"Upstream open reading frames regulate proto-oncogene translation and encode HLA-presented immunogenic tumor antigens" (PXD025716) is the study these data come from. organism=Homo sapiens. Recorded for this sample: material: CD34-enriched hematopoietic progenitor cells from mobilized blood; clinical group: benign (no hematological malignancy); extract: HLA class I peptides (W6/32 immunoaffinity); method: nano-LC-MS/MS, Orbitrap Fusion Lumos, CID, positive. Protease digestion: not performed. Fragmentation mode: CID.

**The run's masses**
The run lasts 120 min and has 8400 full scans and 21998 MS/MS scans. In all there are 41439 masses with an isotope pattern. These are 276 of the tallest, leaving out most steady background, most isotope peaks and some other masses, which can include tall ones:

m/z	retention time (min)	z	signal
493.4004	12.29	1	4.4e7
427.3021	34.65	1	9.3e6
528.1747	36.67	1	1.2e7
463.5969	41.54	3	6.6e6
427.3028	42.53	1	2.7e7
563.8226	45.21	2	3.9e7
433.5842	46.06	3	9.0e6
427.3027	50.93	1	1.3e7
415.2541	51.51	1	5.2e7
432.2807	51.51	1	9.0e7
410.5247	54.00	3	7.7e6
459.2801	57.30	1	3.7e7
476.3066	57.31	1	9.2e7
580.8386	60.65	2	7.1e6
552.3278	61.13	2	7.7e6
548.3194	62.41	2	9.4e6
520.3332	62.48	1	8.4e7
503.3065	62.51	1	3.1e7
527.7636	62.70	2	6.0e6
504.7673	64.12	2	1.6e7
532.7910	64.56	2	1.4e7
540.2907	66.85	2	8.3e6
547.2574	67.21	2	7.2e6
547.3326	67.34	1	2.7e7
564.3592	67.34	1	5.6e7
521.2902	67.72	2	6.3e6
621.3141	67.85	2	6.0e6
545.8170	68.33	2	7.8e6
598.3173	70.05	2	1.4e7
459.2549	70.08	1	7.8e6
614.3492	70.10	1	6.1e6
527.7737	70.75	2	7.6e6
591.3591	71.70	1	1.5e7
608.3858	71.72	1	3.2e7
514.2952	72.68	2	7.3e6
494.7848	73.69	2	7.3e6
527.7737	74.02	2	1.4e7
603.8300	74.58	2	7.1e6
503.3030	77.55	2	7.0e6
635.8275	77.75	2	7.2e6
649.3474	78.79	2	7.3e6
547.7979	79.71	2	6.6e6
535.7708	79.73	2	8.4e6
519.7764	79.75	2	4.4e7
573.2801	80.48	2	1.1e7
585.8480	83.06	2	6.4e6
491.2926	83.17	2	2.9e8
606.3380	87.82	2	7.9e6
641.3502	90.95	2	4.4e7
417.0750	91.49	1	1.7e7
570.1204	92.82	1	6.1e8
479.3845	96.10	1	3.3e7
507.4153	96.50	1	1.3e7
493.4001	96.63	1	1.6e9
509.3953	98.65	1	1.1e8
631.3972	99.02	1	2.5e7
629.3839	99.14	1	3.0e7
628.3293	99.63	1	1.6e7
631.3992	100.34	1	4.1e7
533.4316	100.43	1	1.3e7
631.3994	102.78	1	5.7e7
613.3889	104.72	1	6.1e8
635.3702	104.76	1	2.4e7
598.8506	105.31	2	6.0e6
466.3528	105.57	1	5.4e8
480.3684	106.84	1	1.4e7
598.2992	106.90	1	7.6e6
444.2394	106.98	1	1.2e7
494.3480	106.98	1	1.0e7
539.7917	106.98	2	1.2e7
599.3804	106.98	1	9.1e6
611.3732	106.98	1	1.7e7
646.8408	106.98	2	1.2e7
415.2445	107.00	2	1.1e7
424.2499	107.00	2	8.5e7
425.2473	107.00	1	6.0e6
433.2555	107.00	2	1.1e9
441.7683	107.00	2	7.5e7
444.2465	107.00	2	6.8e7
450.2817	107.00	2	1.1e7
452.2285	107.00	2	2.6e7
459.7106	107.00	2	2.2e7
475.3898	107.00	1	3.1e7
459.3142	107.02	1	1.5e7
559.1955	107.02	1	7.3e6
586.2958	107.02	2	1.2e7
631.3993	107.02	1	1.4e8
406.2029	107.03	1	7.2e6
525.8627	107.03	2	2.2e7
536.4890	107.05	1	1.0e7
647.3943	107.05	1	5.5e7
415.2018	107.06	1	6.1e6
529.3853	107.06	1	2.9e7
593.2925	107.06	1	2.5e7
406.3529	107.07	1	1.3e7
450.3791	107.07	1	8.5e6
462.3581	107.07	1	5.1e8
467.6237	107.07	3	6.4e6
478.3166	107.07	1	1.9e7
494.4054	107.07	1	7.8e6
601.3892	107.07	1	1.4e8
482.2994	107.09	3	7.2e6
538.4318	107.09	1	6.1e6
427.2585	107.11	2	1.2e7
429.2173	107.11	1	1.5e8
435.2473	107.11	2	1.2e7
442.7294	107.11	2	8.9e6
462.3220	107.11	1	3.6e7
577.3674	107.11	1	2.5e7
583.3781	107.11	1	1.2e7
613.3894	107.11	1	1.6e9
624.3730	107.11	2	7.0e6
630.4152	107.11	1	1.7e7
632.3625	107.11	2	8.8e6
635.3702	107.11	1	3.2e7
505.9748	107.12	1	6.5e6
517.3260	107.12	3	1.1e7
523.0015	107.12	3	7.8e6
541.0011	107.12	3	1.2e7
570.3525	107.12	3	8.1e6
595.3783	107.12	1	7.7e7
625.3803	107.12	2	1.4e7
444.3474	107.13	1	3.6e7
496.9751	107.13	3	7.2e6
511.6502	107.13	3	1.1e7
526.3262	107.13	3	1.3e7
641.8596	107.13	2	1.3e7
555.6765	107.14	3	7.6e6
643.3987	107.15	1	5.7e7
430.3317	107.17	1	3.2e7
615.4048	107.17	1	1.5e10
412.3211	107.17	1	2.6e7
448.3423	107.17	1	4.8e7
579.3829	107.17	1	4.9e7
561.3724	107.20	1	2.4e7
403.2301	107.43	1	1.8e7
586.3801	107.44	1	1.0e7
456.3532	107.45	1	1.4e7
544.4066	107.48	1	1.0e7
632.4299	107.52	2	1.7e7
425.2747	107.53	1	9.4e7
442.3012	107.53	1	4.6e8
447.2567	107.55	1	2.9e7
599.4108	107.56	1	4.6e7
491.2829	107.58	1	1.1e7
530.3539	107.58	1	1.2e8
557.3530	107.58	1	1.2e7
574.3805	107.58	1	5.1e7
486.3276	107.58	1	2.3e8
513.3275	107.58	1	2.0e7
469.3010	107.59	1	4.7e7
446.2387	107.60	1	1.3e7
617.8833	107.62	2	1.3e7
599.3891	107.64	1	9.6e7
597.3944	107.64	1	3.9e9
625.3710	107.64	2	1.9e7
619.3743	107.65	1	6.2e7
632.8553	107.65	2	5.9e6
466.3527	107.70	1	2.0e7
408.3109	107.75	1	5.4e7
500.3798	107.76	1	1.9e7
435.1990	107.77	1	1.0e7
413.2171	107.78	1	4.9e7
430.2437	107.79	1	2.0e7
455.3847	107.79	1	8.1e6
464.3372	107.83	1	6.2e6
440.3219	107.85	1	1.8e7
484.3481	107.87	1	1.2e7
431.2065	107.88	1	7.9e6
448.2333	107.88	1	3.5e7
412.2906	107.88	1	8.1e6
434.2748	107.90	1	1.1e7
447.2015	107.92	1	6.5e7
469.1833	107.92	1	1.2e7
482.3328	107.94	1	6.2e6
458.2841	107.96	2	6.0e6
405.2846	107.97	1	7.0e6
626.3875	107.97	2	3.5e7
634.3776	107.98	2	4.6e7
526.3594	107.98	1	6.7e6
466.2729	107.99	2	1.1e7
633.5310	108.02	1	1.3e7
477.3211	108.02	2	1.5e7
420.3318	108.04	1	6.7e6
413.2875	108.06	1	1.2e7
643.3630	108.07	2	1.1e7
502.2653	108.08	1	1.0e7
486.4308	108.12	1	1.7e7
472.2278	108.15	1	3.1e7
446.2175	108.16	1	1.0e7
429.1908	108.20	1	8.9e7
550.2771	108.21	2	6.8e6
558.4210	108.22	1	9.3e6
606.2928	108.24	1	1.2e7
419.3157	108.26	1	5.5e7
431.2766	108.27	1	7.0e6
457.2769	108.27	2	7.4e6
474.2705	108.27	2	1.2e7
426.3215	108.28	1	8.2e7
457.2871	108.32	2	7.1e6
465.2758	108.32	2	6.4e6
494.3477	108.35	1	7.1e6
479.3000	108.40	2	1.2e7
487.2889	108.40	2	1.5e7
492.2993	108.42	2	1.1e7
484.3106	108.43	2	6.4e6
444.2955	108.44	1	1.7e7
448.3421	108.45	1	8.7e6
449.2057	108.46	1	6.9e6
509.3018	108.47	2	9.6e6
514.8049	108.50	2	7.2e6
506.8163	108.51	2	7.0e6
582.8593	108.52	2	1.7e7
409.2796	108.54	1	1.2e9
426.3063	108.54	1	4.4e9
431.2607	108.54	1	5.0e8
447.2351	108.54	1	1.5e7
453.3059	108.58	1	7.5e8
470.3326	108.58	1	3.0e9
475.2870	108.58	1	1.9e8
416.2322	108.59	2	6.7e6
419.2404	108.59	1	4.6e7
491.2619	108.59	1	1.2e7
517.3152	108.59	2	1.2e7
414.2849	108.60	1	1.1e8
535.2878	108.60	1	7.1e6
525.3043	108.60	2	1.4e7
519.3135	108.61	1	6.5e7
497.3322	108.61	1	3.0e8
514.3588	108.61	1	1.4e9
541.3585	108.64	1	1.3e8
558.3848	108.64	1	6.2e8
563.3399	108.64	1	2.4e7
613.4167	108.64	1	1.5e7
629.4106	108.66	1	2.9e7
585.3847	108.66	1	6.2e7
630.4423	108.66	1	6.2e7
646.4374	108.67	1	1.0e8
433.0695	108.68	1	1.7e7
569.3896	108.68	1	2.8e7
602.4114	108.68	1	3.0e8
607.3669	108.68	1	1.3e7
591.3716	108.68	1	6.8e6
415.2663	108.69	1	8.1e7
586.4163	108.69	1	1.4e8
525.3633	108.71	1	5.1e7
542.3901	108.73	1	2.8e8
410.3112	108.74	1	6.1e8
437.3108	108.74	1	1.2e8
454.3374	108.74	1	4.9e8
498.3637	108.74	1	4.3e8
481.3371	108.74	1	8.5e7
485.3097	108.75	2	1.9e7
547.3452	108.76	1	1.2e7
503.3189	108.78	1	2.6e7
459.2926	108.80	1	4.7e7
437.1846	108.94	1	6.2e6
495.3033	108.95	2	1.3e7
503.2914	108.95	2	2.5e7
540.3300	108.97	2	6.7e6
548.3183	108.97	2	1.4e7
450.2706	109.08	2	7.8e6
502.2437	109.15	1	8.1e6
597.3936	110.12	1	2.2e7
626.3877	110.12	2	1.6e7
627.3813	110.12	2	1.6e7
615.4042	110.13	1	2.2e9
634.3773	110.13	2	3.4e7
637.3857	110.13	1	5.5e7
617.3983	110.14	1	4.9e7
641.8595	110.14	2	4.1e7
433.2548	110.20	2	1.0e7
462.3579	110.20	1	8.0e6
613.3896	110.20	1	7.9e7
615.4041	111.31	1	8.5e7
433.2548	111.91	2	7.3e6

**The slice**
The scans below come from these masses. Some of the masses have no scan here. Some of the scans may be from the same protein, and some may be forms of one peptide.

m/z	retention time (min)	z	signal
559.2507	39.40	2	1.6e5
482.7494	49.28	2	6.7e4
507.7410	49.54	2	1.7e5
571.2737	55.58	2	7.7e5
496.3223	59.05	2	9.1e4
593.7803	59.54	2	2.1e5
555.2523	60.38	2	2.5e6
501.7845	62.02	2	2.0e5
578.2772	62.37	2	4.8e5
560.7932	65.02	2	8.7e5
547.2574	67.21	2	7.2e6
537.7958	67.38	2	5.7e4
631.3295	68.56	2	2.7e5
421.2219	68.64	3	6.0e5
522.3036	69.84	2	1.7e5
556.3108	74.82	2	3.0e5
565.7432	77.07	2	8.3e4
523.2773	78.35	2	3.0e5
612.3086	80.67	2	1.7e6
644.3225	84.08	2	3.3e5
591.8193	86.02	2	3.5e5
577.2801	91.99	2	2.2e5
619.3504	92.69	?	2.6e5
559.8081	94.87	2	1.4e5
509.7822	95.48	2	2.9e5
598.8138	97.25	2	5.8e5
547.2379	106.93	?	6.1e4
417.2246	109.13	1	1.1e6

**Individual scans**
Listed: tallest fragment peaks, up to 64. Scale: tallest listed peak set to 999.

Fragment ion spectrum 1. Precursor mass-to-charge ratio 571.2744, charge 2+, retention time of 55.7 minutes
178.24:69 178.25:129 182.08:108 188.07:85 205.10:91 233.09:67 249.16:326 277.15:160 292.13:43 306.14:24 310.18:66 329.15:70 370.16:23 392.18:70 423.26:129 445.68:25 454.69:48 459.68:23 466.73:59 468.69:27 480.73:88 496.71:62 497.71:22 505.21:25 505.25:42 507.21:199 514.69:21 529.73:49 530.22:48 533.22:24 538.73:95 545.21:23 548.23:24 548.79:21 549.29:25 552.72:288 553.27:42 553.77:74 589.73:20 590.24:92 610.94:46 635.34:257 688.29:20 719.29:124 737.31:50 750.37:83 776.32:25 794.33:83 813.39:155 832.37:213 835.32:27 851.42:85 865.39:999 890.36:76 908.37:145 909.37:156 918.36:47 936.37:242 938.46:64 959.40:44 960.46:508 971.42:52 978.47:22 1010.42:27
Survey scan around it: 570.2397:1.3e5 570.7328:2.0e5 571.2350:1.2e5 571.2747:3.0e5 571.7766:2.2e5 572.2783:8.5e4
Top hit: YLDDPDLKY (confident)
Source protein: DNA (cytosine-5)-methyltransferase 1 (DNMT1, P26358)
Marked peaks: 182.08 y1 | 249.16 a2 | 277.15 b2 | 310.18 y2 | 392.18 b3 | 423.26 y3 | 480.73 b8^2 | 507.21 b4 | 635.34 y5 | 719.29 b6 | 750.37 y6 | 832.37 b7 | 865.39 y7 | 960.46 b8
Likely interfering peptide: MTNGFHM[+15.9949]TW (2+), giving 205.10 y1 | 233.09 b2 | 306.14 y2 | 590.24 y4 | 688.29 b6 | 737.31 y5 | 794.33 y6 | 835.32 b7 | 908.37 y7 | 936.37 b8

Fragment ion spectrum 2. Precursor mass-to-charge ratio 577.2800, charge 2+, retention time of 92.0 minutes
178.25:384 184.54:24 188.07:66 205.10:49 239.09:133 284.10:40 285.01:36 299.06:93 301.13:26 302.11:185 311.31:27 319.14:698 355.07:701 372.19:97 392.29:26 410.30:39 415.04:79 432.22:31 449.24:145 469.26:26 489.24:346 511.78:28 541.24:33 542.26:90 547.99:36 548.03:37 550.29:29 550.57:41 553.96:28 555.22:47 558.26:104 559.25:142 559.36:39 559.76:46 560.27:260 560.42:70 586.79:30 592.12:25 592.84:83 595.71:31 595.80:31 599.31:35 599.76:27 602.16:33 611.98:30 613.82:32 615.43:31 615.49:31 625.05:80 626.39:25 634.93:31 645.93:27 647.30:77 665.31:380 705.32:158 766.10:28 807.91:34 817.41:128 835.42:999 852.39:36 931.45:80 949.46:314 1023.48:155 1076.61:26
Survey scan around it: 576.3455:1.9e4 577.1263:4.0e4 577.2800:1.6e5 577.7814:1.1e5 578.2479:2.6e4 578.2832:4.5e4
Top hit: TSLFESGINW (confident)
Source protein: Bcl-2 homologous antagonist/killer (BAK1, Q16611)
Marked peaks: 205.10 y1 | 301.13 y2-H2O | 302.11 y2-NH3 | 319.14 y2 | 372.19 int. SGIN | 432.22 y3 | 449.24 b4 | 489.24 y4 | 558.26 y5-H2O | 559.25 y5-NH3 | 560.27 b5-H2O | 647.30 b6-H2O | 665.31 b6 | 705.32 y6 | 817.41 b8-H2O | 835.42 b8 | 852.39 y7 | 931.45 b9-H2O | 949.46 b9

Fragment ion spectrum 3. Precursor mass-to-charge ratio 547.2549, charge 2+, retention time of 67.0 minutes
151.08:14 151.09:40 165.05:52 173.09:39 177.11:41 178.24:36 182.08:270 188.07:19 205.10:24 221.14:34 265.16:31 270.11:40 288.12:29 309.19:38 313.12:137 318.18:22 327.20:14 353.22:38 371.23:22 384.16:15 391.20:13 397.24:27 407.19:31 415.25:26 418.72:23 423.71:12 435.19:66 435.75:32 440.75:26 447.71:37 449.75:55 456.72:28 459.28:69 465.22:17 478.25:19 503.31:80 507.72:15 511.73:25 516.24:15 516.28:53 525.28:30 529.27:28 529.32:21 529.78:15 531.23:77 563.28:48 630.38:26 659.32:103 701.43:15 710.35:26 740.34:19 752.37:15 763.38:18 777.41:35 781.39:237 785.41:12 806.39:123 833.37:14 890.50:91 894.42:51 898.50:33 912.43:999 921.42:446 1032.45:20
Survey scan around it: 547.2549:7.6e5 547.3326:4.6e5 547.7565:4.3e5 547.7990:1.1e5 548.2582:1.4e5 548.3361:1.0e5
Top hit: ATDFKFAMY (confident)
Source protein: G1/S-specific cyclin-D2 (CCND2, P30279)
Marked peaks: 173.09 b2 | 182.08 y1 | 270.11 b3-H2O | 288.12 b3 | 313.12 y2 | 384.16 y3 | 391.20 b7^2 | 407.19 a4 | 435.19 b4 | 447.71 b8-H2O^2 | 456.72 b8^2 | 478.25 int. KFAM | 511.73 y8^2 | 531.23 y4 | 563.28 b5 | 659.32 y5 | 710.35 b6 | 763.38 b7-H2O | 781.39 b7 | 806.39 y6 | 894.42 b8-H2O | 912.43 b8 | 921.42 y7
Likely interfering peptide: KLTSTVM[+15.9949]LW (2+), giving 205.10 y1 | 318.18 y2 | 465.22 y3 | 630.38 b6 | 752.37 y6 | 777.41 b7 | 890.50 b8

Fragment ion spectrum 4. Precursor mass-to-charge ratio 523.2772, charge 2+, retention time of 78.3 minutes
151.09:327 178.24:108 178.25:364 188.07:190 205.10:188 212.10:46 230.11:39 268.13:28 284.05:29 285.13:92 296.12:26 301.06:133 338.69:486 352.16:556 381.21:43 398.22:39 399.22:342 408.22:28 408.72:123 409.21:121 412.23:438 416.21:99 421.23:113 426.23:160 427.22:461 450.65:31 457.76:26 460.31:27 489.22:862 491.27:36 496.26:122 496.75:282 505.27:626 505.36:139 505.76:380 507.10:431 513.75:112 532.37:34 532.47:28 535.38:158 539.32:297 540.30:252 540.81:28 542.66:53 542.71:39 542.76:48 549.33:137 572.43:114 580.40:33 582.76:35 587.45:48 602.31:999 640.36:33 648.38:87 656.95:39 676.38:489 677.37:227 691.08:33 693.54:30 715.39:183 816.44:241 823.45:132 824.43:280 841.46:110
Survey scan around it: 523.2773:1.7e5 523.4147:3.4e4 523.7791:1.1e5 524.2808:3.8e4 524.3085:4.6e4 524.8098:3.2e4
Top hit: QTTLLHFW (confident)
Source protein: Islet cell autoantigen 1 (ICA1, Q05084)
Marked peaks: 205.10 y1 | 212.10 b2-H2O | 230.11 b2 | 285.13 int. HF | 338.69 b6-H2O^2 | 352.16 y2 | 408.72 y6^2 | 412.23 b7-H2O^2 | 421.23 b7^2 | 426.23 b4-H2O | 427.22 b4-NH3 | 489.22 y3 | 539.32 b5-H2O | 540.30 b5-NH3 | 602.31 y4 | 676.38 b6-H2O | 715.39 y5 | 816.44 y6 | 823.45 b7-H2O | 824.43 b7-NH3 | 841.46 b7

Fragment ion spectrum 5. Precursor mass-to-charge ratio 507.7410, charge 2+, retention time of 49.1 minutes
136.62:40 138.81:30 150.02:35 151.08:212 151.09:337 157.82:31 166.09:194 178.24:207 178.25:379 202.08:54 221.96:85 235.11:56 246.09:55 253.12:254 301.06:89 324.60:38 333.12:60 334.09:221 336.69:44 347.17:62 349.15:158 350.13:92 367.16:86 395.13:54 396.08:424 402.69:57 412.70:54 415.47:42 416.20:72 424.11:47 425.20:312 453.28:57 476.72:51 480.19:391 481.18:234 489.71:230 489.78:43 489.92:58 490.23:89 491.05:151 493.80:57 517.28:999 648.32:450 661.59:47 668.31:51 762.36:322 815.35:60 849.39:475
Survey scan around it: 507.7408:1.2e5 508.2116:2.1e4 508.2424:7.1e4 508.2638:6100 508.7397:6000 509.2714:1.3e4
Top hit: KAM[+15.9949]GIMNSF (confident)
Source protein: Histone H2B type 1-D (H2BC5, P58876) (or a close relative)
Marked peaks: 166.09 y1 | 202.08 int. NS | 235.11 y2-H2O | 246.09 int. MN | 253.12 y2 | 333.12 int. MNS | 347.17 b3 | 349.15 y3-H2O | 350.13 y3-NH3 | 367.16 y3 | 416.20 b8-H2O^2 | 425.20 b8^2 | 453.28 b5-CH4SO | 480.19 y4-H2O | 481.18 y4-NH3 | 517.28 b5 | 648.32 b6 | 668.31 y6 | 762.36 b7 | 815.35 y7 | 849.39 b8

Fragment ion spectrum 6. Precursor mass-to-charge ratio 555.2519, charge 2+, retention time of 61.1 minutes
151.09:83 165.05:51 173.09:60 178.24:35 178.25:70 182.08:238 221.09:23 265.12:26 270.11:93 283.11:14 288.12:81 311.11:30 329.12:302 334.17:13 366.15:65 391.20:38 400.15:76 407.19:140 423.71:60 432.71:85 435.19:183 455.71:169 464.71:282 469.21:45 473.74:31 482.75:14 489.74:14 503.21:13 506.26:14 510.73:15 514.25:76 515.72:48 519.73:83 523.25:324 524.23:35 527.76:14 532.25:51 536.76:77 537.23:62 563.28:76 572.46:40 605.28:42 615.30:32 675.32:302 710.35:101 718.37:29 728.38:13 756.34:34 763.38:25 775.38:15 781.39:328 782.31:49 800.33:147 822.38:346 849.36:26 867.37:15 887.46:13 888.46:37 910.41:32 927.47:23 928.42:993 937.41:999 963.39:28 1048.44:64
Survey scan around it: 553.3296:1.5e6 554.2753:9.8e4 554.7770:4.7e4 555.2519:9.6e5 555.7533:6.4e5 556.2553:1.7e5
Against scan 3, this peptide measures about 15.99 Da heavier. The peaks in common include that scan's b2, b3, b4, b5, b6, b7, b7^2 and y1. Shifted by that mass, divided by the ion's charge: that scan's b8 to 928.42, b8^2 to 464.71, y2 to 329.12, y3 to 400.15, y5 to 675.32.
Top hit: ATDFKFAM[+15.9949]Y (confident)
Source protein: G1/S-specific cyclin-D2 (CCND2, P30279)
Marked peaks: 173.09 b2 | 182.08 y1 | 265.12 y2-CH4SO | 270.11 b3-H2O | 288.12 b3 | 311.11 y2-H2O | 329.12 y2 | 366.15 int. FAM[+15.9949] | 391.20 b7^2 | 400.15 y3 | 407.19 a4 | 435.19 b4 | 455.71 b8-H2O^2 | 464.71 b8^2 | 469.21 y7^2 | 510.73 y8-H2O^2 | 519.73 y8^2 | 523.25 p-CH4SO^2 | 563.28 b5 | 675.32 y5 | 710.35 b6 | 763.38 b7-H2O | 781.39 b7 | 822.38 y6 | 910.41 b8-H2O | 928.42 b8 | 937.41 y7

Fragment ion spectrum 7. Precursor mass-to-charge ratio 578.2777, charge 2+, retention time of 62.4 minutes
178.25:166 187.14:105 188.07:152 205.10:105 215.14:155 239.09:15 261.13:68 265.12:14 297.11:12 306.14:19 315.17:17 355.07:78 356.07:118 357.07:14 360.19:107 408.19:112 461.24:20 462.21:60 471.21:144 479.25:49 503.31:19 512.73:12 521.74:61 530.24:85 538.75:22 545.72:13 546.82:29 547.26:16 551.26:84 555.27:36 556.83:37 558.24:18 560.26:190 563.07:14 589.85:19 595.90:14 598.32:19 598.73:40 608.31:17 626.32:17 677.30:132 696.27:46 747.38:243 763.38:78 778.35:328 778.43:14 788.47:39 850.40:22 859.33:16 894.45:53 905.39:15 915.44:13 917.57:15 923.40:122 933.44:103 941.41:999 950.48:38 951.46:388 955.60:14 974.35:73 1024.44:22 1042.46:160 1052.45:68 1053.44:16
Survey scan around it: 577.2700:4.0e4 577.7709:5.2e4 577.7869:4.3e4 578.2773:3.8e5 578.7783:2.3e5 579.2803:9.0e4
Top hit: ITYTFHSTW (confident)
Source protein: Dolichyl-diphosphooligosaccharide--protein glycosyltransferase subunit STT3A (STT3A, P46977)
Marked peaks: 187.14 a2 | 205.10 y1 | 215.14 b2 | 265.12 int. TY | 306.14 y2 | 360.19 b3-H2O | 461.24 b4-H2O | 462.21 y7-H2O^2 | 471.21 y7^2 | 479.25 b4 | 512.73 y8-H2O^2 | 521.74 y8^2 | 530.24 y4 | 608.31 b5-H2O | 626.32 b5 | 677.30 y5 | 763.38 b6 | 778.35 y6 | 850.40 b7 | 923.40 y7-H2O | 933.44 b8-H2O | 941.41 y7 | 951.46 b8 | 1024.44 y8-H2O | 1042.46 y8
Likely interfering peptide: M[+15.9949]LFPSRTTW (2+), giving 261.13 b2 | 408.19 b3 | 747.38 y6 | 894.45 y7 | 950.48 b8

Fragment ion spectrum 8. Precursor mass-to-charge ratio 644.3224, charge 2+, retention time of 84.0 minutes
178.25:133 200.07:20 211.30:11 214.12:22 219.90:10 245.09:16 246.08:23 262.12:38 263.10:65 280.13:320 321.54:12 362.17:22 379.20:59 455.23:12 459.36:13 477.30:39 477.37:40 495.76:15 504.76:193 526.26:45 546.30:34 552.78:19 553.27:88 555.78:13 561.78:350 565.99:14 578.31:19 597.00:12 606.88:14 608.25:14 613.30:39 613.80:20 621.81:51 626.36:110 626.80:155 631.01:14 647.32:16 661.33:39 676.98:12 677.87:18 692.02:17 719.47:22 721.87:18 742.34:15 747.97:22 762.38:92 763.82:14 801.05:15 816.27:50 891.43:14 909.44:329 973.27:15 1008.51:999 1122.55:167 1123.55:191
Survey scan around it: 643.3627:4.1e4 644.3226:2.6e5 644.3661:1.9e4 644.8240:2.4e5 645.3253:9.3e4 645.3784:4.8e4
Top hit: RLFEDTFVNF (confident)
Source protein: PHD finger protein 11 (PHF11, Q9UIL8)
Marked peaks: 214.12 int. VN | 262.12 y2-H2O | 263.10 y2-NH3 | 280.13 y2 | 362.17 y3-NH3 | 379.20 y3 | 455.23 b7^2 | 495.76 b8-H2O^2 | 504.76 b8^2 | 526.26 y4 | 546.30 b4 | 552.78 b9-H2O^2 | 553.27 b9-NH3^2 | 561.78 b9^2 | 661.33 b5 | 742.34 y6 | 762.38 b6 | 891.43 b7-H2O | 909.44 b7 | 1008.51 b8 | 1122.55 b9

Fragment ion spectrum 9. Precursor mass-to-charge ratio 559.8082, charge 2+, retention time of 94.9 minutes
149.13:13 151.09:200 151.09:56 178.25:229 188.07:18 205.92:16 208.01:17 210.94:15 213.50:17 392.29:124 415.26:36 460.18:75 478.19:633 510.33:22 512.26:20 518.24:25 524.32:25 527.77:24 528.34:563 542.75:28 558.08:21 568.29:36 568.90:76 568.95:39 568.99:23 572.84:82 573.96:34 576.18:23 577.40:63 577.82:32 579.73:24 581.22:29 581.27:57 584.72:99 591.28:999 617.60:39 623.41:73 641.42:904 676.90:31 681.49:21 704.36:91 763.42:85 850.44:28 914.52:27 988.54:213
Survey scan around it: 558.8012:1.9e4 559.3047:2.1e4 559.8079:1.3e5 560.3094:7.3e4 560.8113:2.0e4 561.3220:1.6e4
Top hit: STIIIIDGTW (fairly confident)
Source protein: tRNA-uridine aminocarboxypropyltransferase 2 (DTWD2, Q8NBA8)
Marked peaks: 415.26 b4 | 460.18 y4-H2O | 478.19 y4 | 510.33 b5-H2O | 528.34 b5 | 591.28 y5 | 623.41 b6-H2O | 641.42 b6 | 704.36 y6 | 914.52 b9

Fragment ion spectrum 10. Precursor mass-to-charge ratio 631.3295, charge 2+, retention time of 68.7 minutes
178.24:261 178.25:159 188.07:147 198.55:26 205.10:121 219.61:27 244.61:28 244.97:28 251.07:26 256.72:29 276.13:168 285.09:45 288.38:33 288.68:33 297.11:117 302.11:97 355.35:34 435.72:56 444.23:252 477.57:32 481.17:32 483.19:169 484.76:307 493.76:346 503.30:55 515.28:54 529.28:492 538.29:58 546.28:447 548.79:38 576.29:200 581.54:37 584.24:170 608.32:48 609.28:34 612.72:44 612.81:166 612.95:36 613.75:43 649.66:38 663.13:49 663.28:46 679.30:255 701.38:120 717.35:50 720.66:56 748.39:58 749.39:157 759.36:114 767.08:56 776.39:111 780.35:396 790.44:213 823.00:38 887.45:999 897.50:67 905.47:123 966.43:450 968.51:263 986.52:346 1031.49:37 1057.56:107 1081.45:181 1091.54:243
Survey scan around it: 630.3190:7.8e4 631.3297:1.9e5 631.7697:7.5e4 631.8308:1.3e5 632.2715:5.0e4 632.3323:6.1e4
Top hit: AVWDRMKVAW (confident)
Source protein: Holocytochrome c-type synthase (HCCS, P53701)
Marked peaks: 205.10 y1 | 276.13 y2 | 302.11 int. WD | 435.72 b7-NH3^2 | 444.23 b7^2 | 484.76 b8-H2O^2 | 493.76 b8^2 | 503.30 y4 | 529.28 b9^2 | 546.28 y8^2 | 759.36 b6 | 790.44 y6 | 887.45 b7 | 905.47 y7 | 968.51 b8-H2O | 986.52 b8 | 1057.56 b9 | 1091.54 y8
Likely interfering peptide: HTDDPLTWDY (2+), giving 297.11 y2 | 483.19 y3 | 584.24 y4 | 679.30 b6 | 780.35 b7 | 966.43 b8 | 1081.45 b9

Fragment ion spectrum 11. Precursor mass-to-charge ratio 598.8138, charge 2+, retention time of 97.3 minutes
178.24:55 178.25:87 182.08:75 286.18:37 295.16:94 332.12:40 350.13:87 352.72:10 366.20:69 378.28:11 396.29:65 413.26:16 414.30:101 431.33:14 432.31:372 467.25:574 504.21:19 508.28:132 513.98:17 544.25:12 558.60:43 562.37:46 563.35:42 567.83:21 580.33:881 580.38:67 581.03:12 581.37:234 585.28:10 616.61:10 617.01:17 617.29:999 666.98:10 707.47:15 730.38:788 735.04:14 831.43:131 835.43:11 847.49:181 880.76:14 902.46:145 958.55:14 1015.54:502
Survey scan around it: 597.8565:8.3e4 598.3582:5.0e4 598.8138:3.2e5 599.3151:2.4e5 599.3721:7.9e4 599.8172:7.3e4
Top hit: FSDPGLLTALY (confident)
Source protein: Tumor necrosis factor alpha-induced protein 8-like protein 2 (TNFAIP8L2, Q6P589)
Marked peaks: 182.08 y1 | 286.18 int. LTA | 295.16 y2 | 332.12 b3-H2O | 350.13 b3 | 366.20 y3 | 467.25 y4 | 504.21 b5 | 580.33 y5 | 617.29 b6 | 730.38 b7 | 831.43 b8 | 847.49 y8 | 902.46 b9 | 1015.54 b10

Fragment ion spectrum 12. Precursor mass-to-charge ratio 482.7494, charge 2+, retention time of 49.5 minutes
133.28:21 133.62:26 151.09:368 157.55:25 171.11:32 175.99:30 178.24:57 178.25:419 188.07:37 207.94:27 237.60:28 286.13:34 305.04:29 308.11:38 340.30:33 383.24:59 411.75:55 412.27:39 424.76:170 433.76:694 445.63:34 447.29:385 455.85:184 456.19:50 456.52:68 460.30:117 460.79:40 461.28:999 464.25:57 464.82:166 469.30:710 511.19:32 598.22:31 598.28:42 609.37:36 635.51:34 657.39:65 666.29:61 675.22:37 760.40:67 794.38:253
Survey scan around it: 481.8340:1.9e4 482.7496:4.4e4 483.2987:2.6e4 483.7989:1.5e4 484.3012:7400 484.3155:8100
Top hit: AVKTGSICW (fairly confident)
Source protein: Dolichyl-diphosphooligosaccharide--protein glycosyltransferase subunit STT3A (STT3A, P46977)
Marked peaks: 171.11 b2 | 308.11 y2 | 657.39 b7 | 666.29 y6 | 760.40 b8 | 794.38 y7

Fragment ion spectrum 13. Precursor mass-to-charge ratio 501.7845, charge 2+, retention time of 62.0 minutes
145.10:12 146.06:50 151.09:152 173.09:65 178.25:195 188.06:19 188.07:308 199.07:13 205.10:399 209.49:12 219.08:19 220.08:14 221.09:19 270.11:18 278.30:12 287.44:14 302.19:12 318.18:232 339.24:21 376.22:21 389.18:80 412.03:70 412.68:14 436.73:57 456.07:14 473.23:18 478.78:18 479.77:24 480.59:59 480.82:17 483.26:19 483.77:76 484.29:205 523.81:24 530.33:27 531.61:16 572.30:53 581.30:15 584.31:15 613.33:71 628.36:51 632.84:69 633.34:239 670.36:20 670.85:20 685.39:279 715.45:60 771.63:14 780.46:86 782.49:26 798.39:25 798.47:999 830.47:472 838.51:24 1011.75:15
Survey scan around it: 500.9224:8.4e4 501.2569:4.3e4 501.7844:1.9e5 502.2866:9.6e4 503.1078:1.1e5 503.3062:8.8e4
Top hit: ATDGKVLLW (confident)
Source protein: Cytoplasmic dynein 2 intermediate chain 2 (DYNC2I2, Q96EX3)
Marked peaks: 145.10 a2 | 173.09 b2 | 205.10 y1 | 270.11 b3-H2O | 318.18 y2 | 473.23 b5 | 530.33 y4 | 572.30 b6 | 685.39 b7 | 715.45 y6 | 780.46 b8-H2O | 798.47 b8 | 830.47 y7

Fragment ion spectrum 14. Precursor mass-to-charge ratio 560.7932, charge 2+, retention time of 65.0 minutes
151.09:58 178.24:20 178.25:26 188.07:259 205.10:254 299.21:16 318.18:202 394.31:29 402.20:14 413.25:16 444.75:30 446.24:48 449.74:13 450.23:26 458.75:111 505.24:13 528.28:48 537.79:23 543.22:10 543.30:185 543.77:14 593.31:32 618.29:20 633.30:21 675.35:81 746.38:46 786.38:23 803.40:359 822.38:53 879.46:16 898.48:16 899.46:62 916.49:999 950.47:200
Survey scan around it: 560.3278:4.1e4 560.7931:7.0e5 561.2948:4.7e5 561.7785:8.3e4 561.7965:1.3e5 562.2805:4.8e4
Top hit: AVKNDFQIW (confident)
Source protein: Ubiquitin-associated domain-containing protein 2 (UBAC2, Q8NBM4)
Marked peaks: 205.10 y1 | 299.21 b3 | 318.18 y2 | 402.20 b7^2 | 413.25 b4 | 446.24 y3 | 449.74 b8-H2O^2 | 450.23 b8-NH3^2 | 458.75 b8^2 | 505.24 int. KNDF | 528.28 b5 | 593.31 y4 | 675.35 b6 | 786.38 b7-NH3 | 803.40 b7 | 822.38 y6 | 898.48 b8-H2O | 899.46 b8-NH3 | 916.49 b8 | 950.47 y7

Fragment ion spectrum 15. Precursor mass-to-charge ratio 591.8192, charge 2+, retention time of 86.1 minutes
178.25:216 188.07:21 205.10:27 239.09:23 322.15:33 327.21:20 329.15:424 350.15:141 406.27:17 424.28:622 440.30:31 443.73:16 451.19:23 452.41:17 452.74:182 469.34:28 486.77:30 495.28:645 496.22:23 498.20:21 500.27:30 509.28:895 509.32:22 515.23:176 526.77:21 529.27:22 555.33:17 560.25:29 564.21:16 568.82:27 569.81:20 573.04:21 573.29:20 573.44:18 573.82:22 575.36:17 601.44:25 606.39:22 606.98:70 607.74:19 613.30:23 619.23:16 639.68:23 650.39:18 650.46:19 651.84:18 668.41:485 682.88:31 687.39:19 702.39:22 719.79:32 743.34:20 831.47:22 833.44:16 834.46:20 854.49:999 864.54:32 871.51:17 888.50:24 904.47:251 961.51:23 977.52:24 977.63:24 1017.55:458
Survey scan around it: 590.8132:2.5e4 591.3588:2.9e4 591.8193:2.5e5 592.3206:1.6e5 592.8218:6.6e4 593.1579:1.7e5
Top hit: IGLREVWYF (confident)
Source protein: Ezrin (EZR, P15311)
Marked peaks: 322.15 int. WY-CO | 327.21 int. GLR | 329.15 y2 | 350.15 int. WY | 440.30 b4 | 500.27 b8-H2O^2 | 509.28 b8^2 | 515.23 y3 | 650.39 b6-H2O | 668.41 b6 | 743.34 y5 | 854.49 b7 | 1017.55 b8

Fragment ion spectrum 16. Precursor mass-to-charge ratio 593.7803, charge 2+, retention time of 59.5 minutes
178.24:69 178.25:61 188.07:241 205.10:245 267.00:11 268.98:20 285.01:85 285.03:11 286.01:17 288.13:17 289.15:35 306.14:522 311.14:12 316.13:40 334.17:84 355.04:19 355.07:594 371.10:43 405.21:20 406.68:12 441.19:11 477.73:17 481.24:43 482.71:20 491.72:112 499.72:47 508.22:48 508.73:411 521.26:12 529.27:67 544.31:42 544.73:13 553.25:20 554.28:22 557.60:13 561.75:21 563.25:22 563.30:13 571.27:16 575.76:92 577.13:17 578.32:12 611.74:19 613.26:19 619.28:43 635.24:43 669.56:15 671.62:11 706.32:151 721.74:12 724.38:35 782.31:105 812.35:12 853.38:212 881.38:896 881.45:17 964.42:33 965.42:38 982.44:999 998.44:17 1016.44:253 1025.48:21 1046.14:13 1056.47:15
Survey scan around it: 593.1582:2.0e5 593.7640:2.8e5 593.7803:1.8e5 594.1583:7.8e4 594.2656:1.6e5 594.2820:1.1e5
Top hit: AVYFSREEW (confident)
Source protein: Zinc finger protein 747 (ZNF747, Q9BV97)
Marked peaks: 205.10 y1 | 316.13 y2-H2O | 334.17 b3 | 481.24 b4 | 499.72 y7-H2O^2 | 508.73 y7^2 | 554.28 int. YFSR | 619.28 y4 | 706.32 y5 | 724.38 b6 | 853.38 y6 | 998.44 y7-H2O | 1016.44 y7
Likely interfering peptide: RSM[+15.9949]EDFVTW (2+), giving 306.14 y2 | 405.21 y3 | 635.24 b5 | 782.31 b6 | 881.38 b7

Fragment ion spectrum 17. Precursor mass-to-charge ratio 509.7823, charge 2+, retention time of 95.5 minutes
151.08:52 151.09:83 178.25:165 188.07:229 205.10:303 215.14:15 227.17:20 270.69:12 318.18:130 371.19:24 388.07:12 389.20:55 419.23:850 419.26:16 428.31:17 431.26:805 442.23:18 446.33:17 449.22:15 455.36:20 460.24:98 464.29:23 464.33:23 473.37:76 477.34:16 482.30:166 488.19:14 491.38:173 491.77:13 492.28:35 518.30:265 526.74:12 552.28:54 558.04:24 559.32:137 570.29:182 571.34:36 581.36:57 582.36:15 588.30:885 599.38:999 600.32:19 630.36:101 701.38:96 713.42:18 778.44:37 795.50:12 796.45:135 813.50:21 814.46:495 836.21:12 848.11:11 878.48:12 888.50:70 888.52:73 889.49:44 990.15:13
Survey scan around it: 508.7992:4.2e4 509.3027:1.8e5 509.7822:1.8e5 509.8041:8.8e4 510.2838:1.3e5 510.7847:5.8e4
Top hit: TSSIAQLLW (confident)
Source protein: Rho guanine nucleotide exchange factor 40 (ARHGEF40, Q8TER5)
Marked peaks: 205.10 y1 | 227.17 int. LL | 318.18 y2 | 371.19 b4-H2O | 389.20 b4 | 431.26 y3 | 442.23 b5-H2O | 460.24 b5 | 559.32 y4 | 570.29 b6-H2O | 588.30 b6 | 630.36 y5 | 701.38 b7 | 796.45 b8-H2O | 814.46 b8
Likely interfering peptide: LTSVVVTLW (2+), giving 215.14 b2 | 419.23 y3 | 518.30 y4 | 599.38 b6 | 813.50 b8

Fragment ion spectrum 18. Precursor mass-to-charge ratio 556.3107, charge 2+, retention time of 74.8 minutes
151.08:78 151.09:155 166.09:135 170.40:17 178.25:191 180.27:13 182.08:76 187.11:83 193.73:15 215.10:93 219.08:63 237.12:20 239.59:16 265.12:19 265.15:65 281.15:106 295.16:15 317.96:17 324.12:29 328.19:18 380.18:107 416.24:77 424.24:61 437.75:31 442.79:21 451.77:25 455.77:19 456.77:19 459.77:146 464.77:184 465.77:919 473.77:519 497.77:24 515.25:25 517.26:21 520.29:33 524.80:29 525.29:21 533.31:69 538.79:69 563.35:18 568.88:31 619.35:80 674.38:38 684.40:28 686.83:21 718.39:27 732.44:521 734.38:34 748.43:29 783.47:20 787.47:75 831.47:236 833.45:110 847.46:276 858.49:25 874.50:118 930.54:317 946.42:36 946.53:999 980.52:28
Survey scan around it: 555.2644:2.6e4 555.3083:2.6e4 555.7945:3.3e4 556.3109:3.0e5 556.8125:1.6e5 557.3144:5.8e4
Top hit: YTVRVIDVF (confident)
Source protein: 26S proteasome non-ATPase regulatory subunit 14 (PSMD14, O00487)
Marked peaks: 166.09 y1 | 187.11 int. DV-CO | 215.10 int. DV | 237.12 a2 | 265.12 b2 | 265.15 y2 | 328.19 int. VID | 380.18 y3 | 424.24 b7^2 | 464.77 b8-H2O^2 | 465.77 y8-H2O^2 | 473.77 b8^2 | 520.29 b4 | 619.35 b5 | 732.44 b6 | 748.43 y6 | 847.46 b7 | 930.54 y8-H2O | 946.53 b8

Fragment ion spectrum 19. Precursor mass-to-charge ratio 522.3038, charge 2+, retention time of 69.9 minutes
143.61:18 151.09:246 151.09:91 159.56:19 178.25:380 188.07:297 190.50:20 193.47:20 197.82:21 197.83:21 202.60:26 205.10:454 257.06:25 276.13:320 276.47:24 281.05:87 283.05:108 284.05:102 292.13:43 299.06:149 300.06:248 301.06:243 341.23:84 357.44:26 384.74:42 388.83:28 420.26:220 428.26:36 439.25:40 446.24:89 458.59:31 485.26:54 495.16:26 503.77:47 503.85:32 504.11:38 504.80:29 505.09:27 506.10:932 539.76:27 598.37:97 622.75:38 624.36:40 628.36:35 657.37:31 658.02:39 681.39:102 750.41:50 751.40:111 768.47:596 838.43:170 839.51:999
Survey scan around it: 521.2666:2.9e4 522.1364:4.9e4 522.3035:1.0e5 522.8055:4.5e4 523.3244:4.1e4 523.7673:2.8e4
Top hit: RIASGLGLAW (confident)
Source protein: Glutathione S-transferase 3, mitochondrial (MGST3, O14880)
Marked peaks: 205.10 y1 | 276.13 y2 | 341.23 b3 | 384.74 b8^2 | 420.26 b9^2 | 428.26 b4 | 446.24 y4 | 598.37 b6 | 768.47 b8 | 839.51 b9

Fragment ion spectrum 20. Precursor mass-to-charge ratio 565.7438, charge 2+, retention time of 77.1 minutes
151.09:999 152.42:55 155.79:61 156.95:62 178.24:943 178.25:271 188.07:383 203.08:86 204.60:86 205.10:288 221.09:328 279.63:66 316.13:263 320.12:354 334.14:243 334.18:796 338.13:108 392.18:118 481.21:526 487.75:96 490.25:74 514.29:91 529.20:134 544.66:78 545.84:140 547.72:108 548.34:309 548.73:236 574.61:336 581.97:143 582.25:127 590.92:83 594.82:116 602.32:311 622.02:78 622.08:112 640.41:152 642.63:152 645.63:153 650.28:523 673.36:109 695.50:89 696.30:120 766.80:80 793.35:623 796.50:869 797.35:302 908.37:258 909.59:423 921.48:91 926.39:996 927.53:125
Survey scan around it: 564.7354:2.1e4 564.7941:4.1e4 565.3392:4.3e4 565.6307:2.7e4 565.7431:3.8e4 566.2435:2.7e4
Top hit: SSYPNTFEW (confident)
Source protein: Mitotic checkpoint serine/threonine-protein kinase BUB1 (BUB1, O43683)
Marked peaks: 205.10 y1 | 316.13 y2-H2O | 320.12 b3-H2O | 334.14 y2 | 338.13 b3 | 481.21 y3 | 582.25 y4 | 650.28 b6 | 696.30 y5 | 793.35 y6 | 797.35 b7 | 908.37 b8-H2O | 926.39 b8

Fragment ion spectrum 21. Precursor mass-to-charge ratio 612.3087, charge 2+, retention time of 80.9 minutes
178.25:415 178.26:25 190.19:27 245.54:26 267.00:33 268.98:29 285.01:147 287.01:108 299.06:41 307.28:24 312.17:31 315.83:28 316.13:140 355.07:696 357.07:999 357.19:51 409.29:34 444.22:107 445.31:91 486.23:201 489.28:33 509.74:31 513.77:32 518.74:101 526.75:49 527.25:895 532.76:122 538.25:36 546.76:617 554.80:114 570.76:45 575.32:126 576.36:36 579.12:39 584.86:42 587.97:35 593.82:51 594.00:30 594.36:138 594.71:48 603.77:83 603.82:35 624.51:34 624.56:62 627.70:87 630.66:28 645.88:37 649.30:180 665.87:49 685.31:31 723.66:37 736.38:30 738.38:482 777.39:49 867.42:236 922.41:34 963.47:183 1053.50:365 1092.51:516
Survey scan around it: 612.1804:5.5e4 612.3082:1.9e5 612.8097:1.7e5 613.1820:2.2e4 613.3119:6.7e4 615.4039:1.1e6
Top hit: VAWEYKWEL (confident)
Source protein: E3 ubiquitin-protein ligase TRIM68 (TRIM68, Q6AZZ1)
Marked peaks: 316.13 int. WE | 357.19 b3 | 444.22 int. KWE | 486.23 b4 | 518.74 y7-NH3^2 | 527.25 y7^2 | 546.76 b8^2 | 575.32 y4 | 649.30 b5 | 738.38 y5 | 777.39 b6 | 867.42 y6 | 963.47 b7 | 1053.50 y7 | 1092.51 b8

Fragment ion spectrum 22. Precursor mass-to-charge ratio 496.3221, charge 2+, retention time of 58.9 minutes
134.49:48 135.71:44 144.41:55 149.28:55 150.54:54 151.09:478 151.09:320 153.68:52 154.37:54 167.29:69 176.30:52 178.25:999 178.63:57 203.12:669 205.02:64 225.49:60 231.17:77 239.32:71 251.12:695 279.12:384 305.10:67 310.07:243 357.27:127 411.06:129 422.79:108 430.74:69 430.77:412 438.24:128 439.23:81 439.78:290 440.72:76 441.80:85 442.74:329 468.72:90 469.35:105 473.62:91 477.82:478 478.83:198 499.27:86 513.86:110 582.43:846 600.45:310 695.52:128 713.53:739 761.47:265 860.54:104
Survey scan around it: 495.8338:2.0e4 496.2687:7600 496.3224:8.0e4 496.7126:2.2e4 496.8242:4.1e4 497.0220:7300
Top hit: FMLKKIVL (confident)
Source protein: Maspardin (SPG21, Q9NZD8)
Marked peaks: 231.17 y2 | 251.12 a2 | 279.12 b2 | 357.27 y6^2 | 422.79 y7^2 | 430.77 b7^2 | 469.35 int. KKIV | 600.45 y5 | 713.53 y6 | 761.47 b6 | 860.54 b7

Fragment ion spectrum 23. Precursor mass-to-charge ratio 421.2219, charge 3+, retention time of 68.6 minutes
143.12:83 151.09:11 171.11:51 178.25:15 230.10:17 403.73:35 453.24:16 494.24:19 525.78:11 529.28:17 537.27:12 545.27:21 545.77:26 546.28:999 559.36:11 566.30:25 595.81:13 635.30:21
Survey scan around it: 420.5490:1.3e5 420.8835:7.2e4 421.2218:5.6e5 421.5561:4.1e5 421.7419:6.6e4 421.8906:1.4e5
Top hit: AVWDRMKVAW (fairly confident)
Source protein: Holocytochrome c-type synthase (HCCS, P53701)
Marked peaks: 143.12 a2 | 171.11 b2 | 453.24 y7^2 | 529.28 b9^2 | 537.27 y8-H2O^2 | 546.28 y8^2 | 595.81 y9^2

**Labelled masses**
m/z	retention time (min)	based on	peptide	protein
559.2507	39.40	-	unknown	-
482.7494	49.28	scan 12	AVKTGSICW	STT3A
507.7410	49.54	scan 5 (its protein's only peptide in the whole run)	KAM[+15.9949]GIMNSF	H2BC5 (or a close relative) (rests on one peptide)
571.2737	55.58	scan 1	YLDDPDLKY	DNMT1
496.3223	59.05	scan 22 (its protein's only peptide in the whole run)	FMLKKIVL	SPG21 (rests on one peptide)
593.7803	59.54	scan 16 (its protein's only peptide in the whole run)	AVYFSREEW	ZNF747 (rests on one peptide)
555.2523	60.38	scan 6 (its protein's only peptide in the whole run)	ATDFKFAM[+15.9949]Y	CCND2 (rests on one peptide)
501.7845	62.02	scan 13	ATDGKVLLW	DYNC2I2
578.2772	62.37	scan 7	ITYTFHSTW	STT3A
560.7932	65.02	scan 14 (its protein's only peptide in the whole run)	AVKNDFQIW	UBAC2 (rests on one peptide)
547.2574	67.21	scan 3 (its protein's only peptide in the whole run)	ATDFKFAMY	CCND2 (rests on one peptide)
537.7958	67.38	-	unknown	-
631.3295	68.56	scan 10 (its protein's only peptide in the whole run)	AVWDRMKVAW	HCCS (rests on one peptide)
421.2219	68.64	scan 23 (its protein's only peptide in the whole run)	AVWDRMKVAW	HCCS (rests on one peptide)
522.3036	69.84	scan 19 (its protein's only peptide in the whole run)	RIASGLGLAW	MGST3 (rests on one peptide)
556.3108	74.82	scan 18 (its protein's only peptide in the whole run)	YTVRVIDVF	PSMD14 (rests on one peptide)
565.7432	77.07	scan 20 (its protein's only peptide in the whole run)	SSYPNTFEW	BUB1 (rests on one peptide)
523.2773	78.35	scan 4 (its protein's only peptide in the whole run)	QTTLLHFW	ICA1 (rests on one peptide)
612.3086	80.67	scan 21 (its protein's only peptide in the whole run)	VAWEYKWEL	TRIM68 (rests on one peptide)
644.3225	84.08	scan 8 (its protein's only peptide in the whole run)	RLFEDTFVNF	PHF11 (rests on one peptide)
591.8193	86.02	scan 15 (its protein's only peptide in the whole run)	IGLREVWYF	EZR (rests on one peptide)
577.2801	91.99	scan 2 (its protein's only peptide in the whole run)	TSLFESGINW	BAK1 (rests on one peptide)
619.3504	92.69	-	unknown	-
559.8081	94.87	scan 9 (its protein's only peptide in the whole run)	STIIIIDGTW	DTWD2 (rests on one peptide)
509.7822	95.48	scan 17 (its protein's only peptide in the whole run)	TSSIAQLLW	ARHGEF40 (rests on one peptide)
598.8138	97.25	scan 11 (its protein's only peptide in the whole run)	FSDPGLLTALY	TNFAIP8L2 (rests on one peptide)
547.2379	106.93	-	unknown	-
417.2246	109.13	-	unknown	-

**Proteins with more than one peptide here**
- Scans 7 and 12: 2 peptides of Dolichyl-diphosphooligosaccharide--protein glycosyltransferase subunit STT3A (STT3A, P46977). These scans cover residues 186-194 and 469-477 of its 705 residues.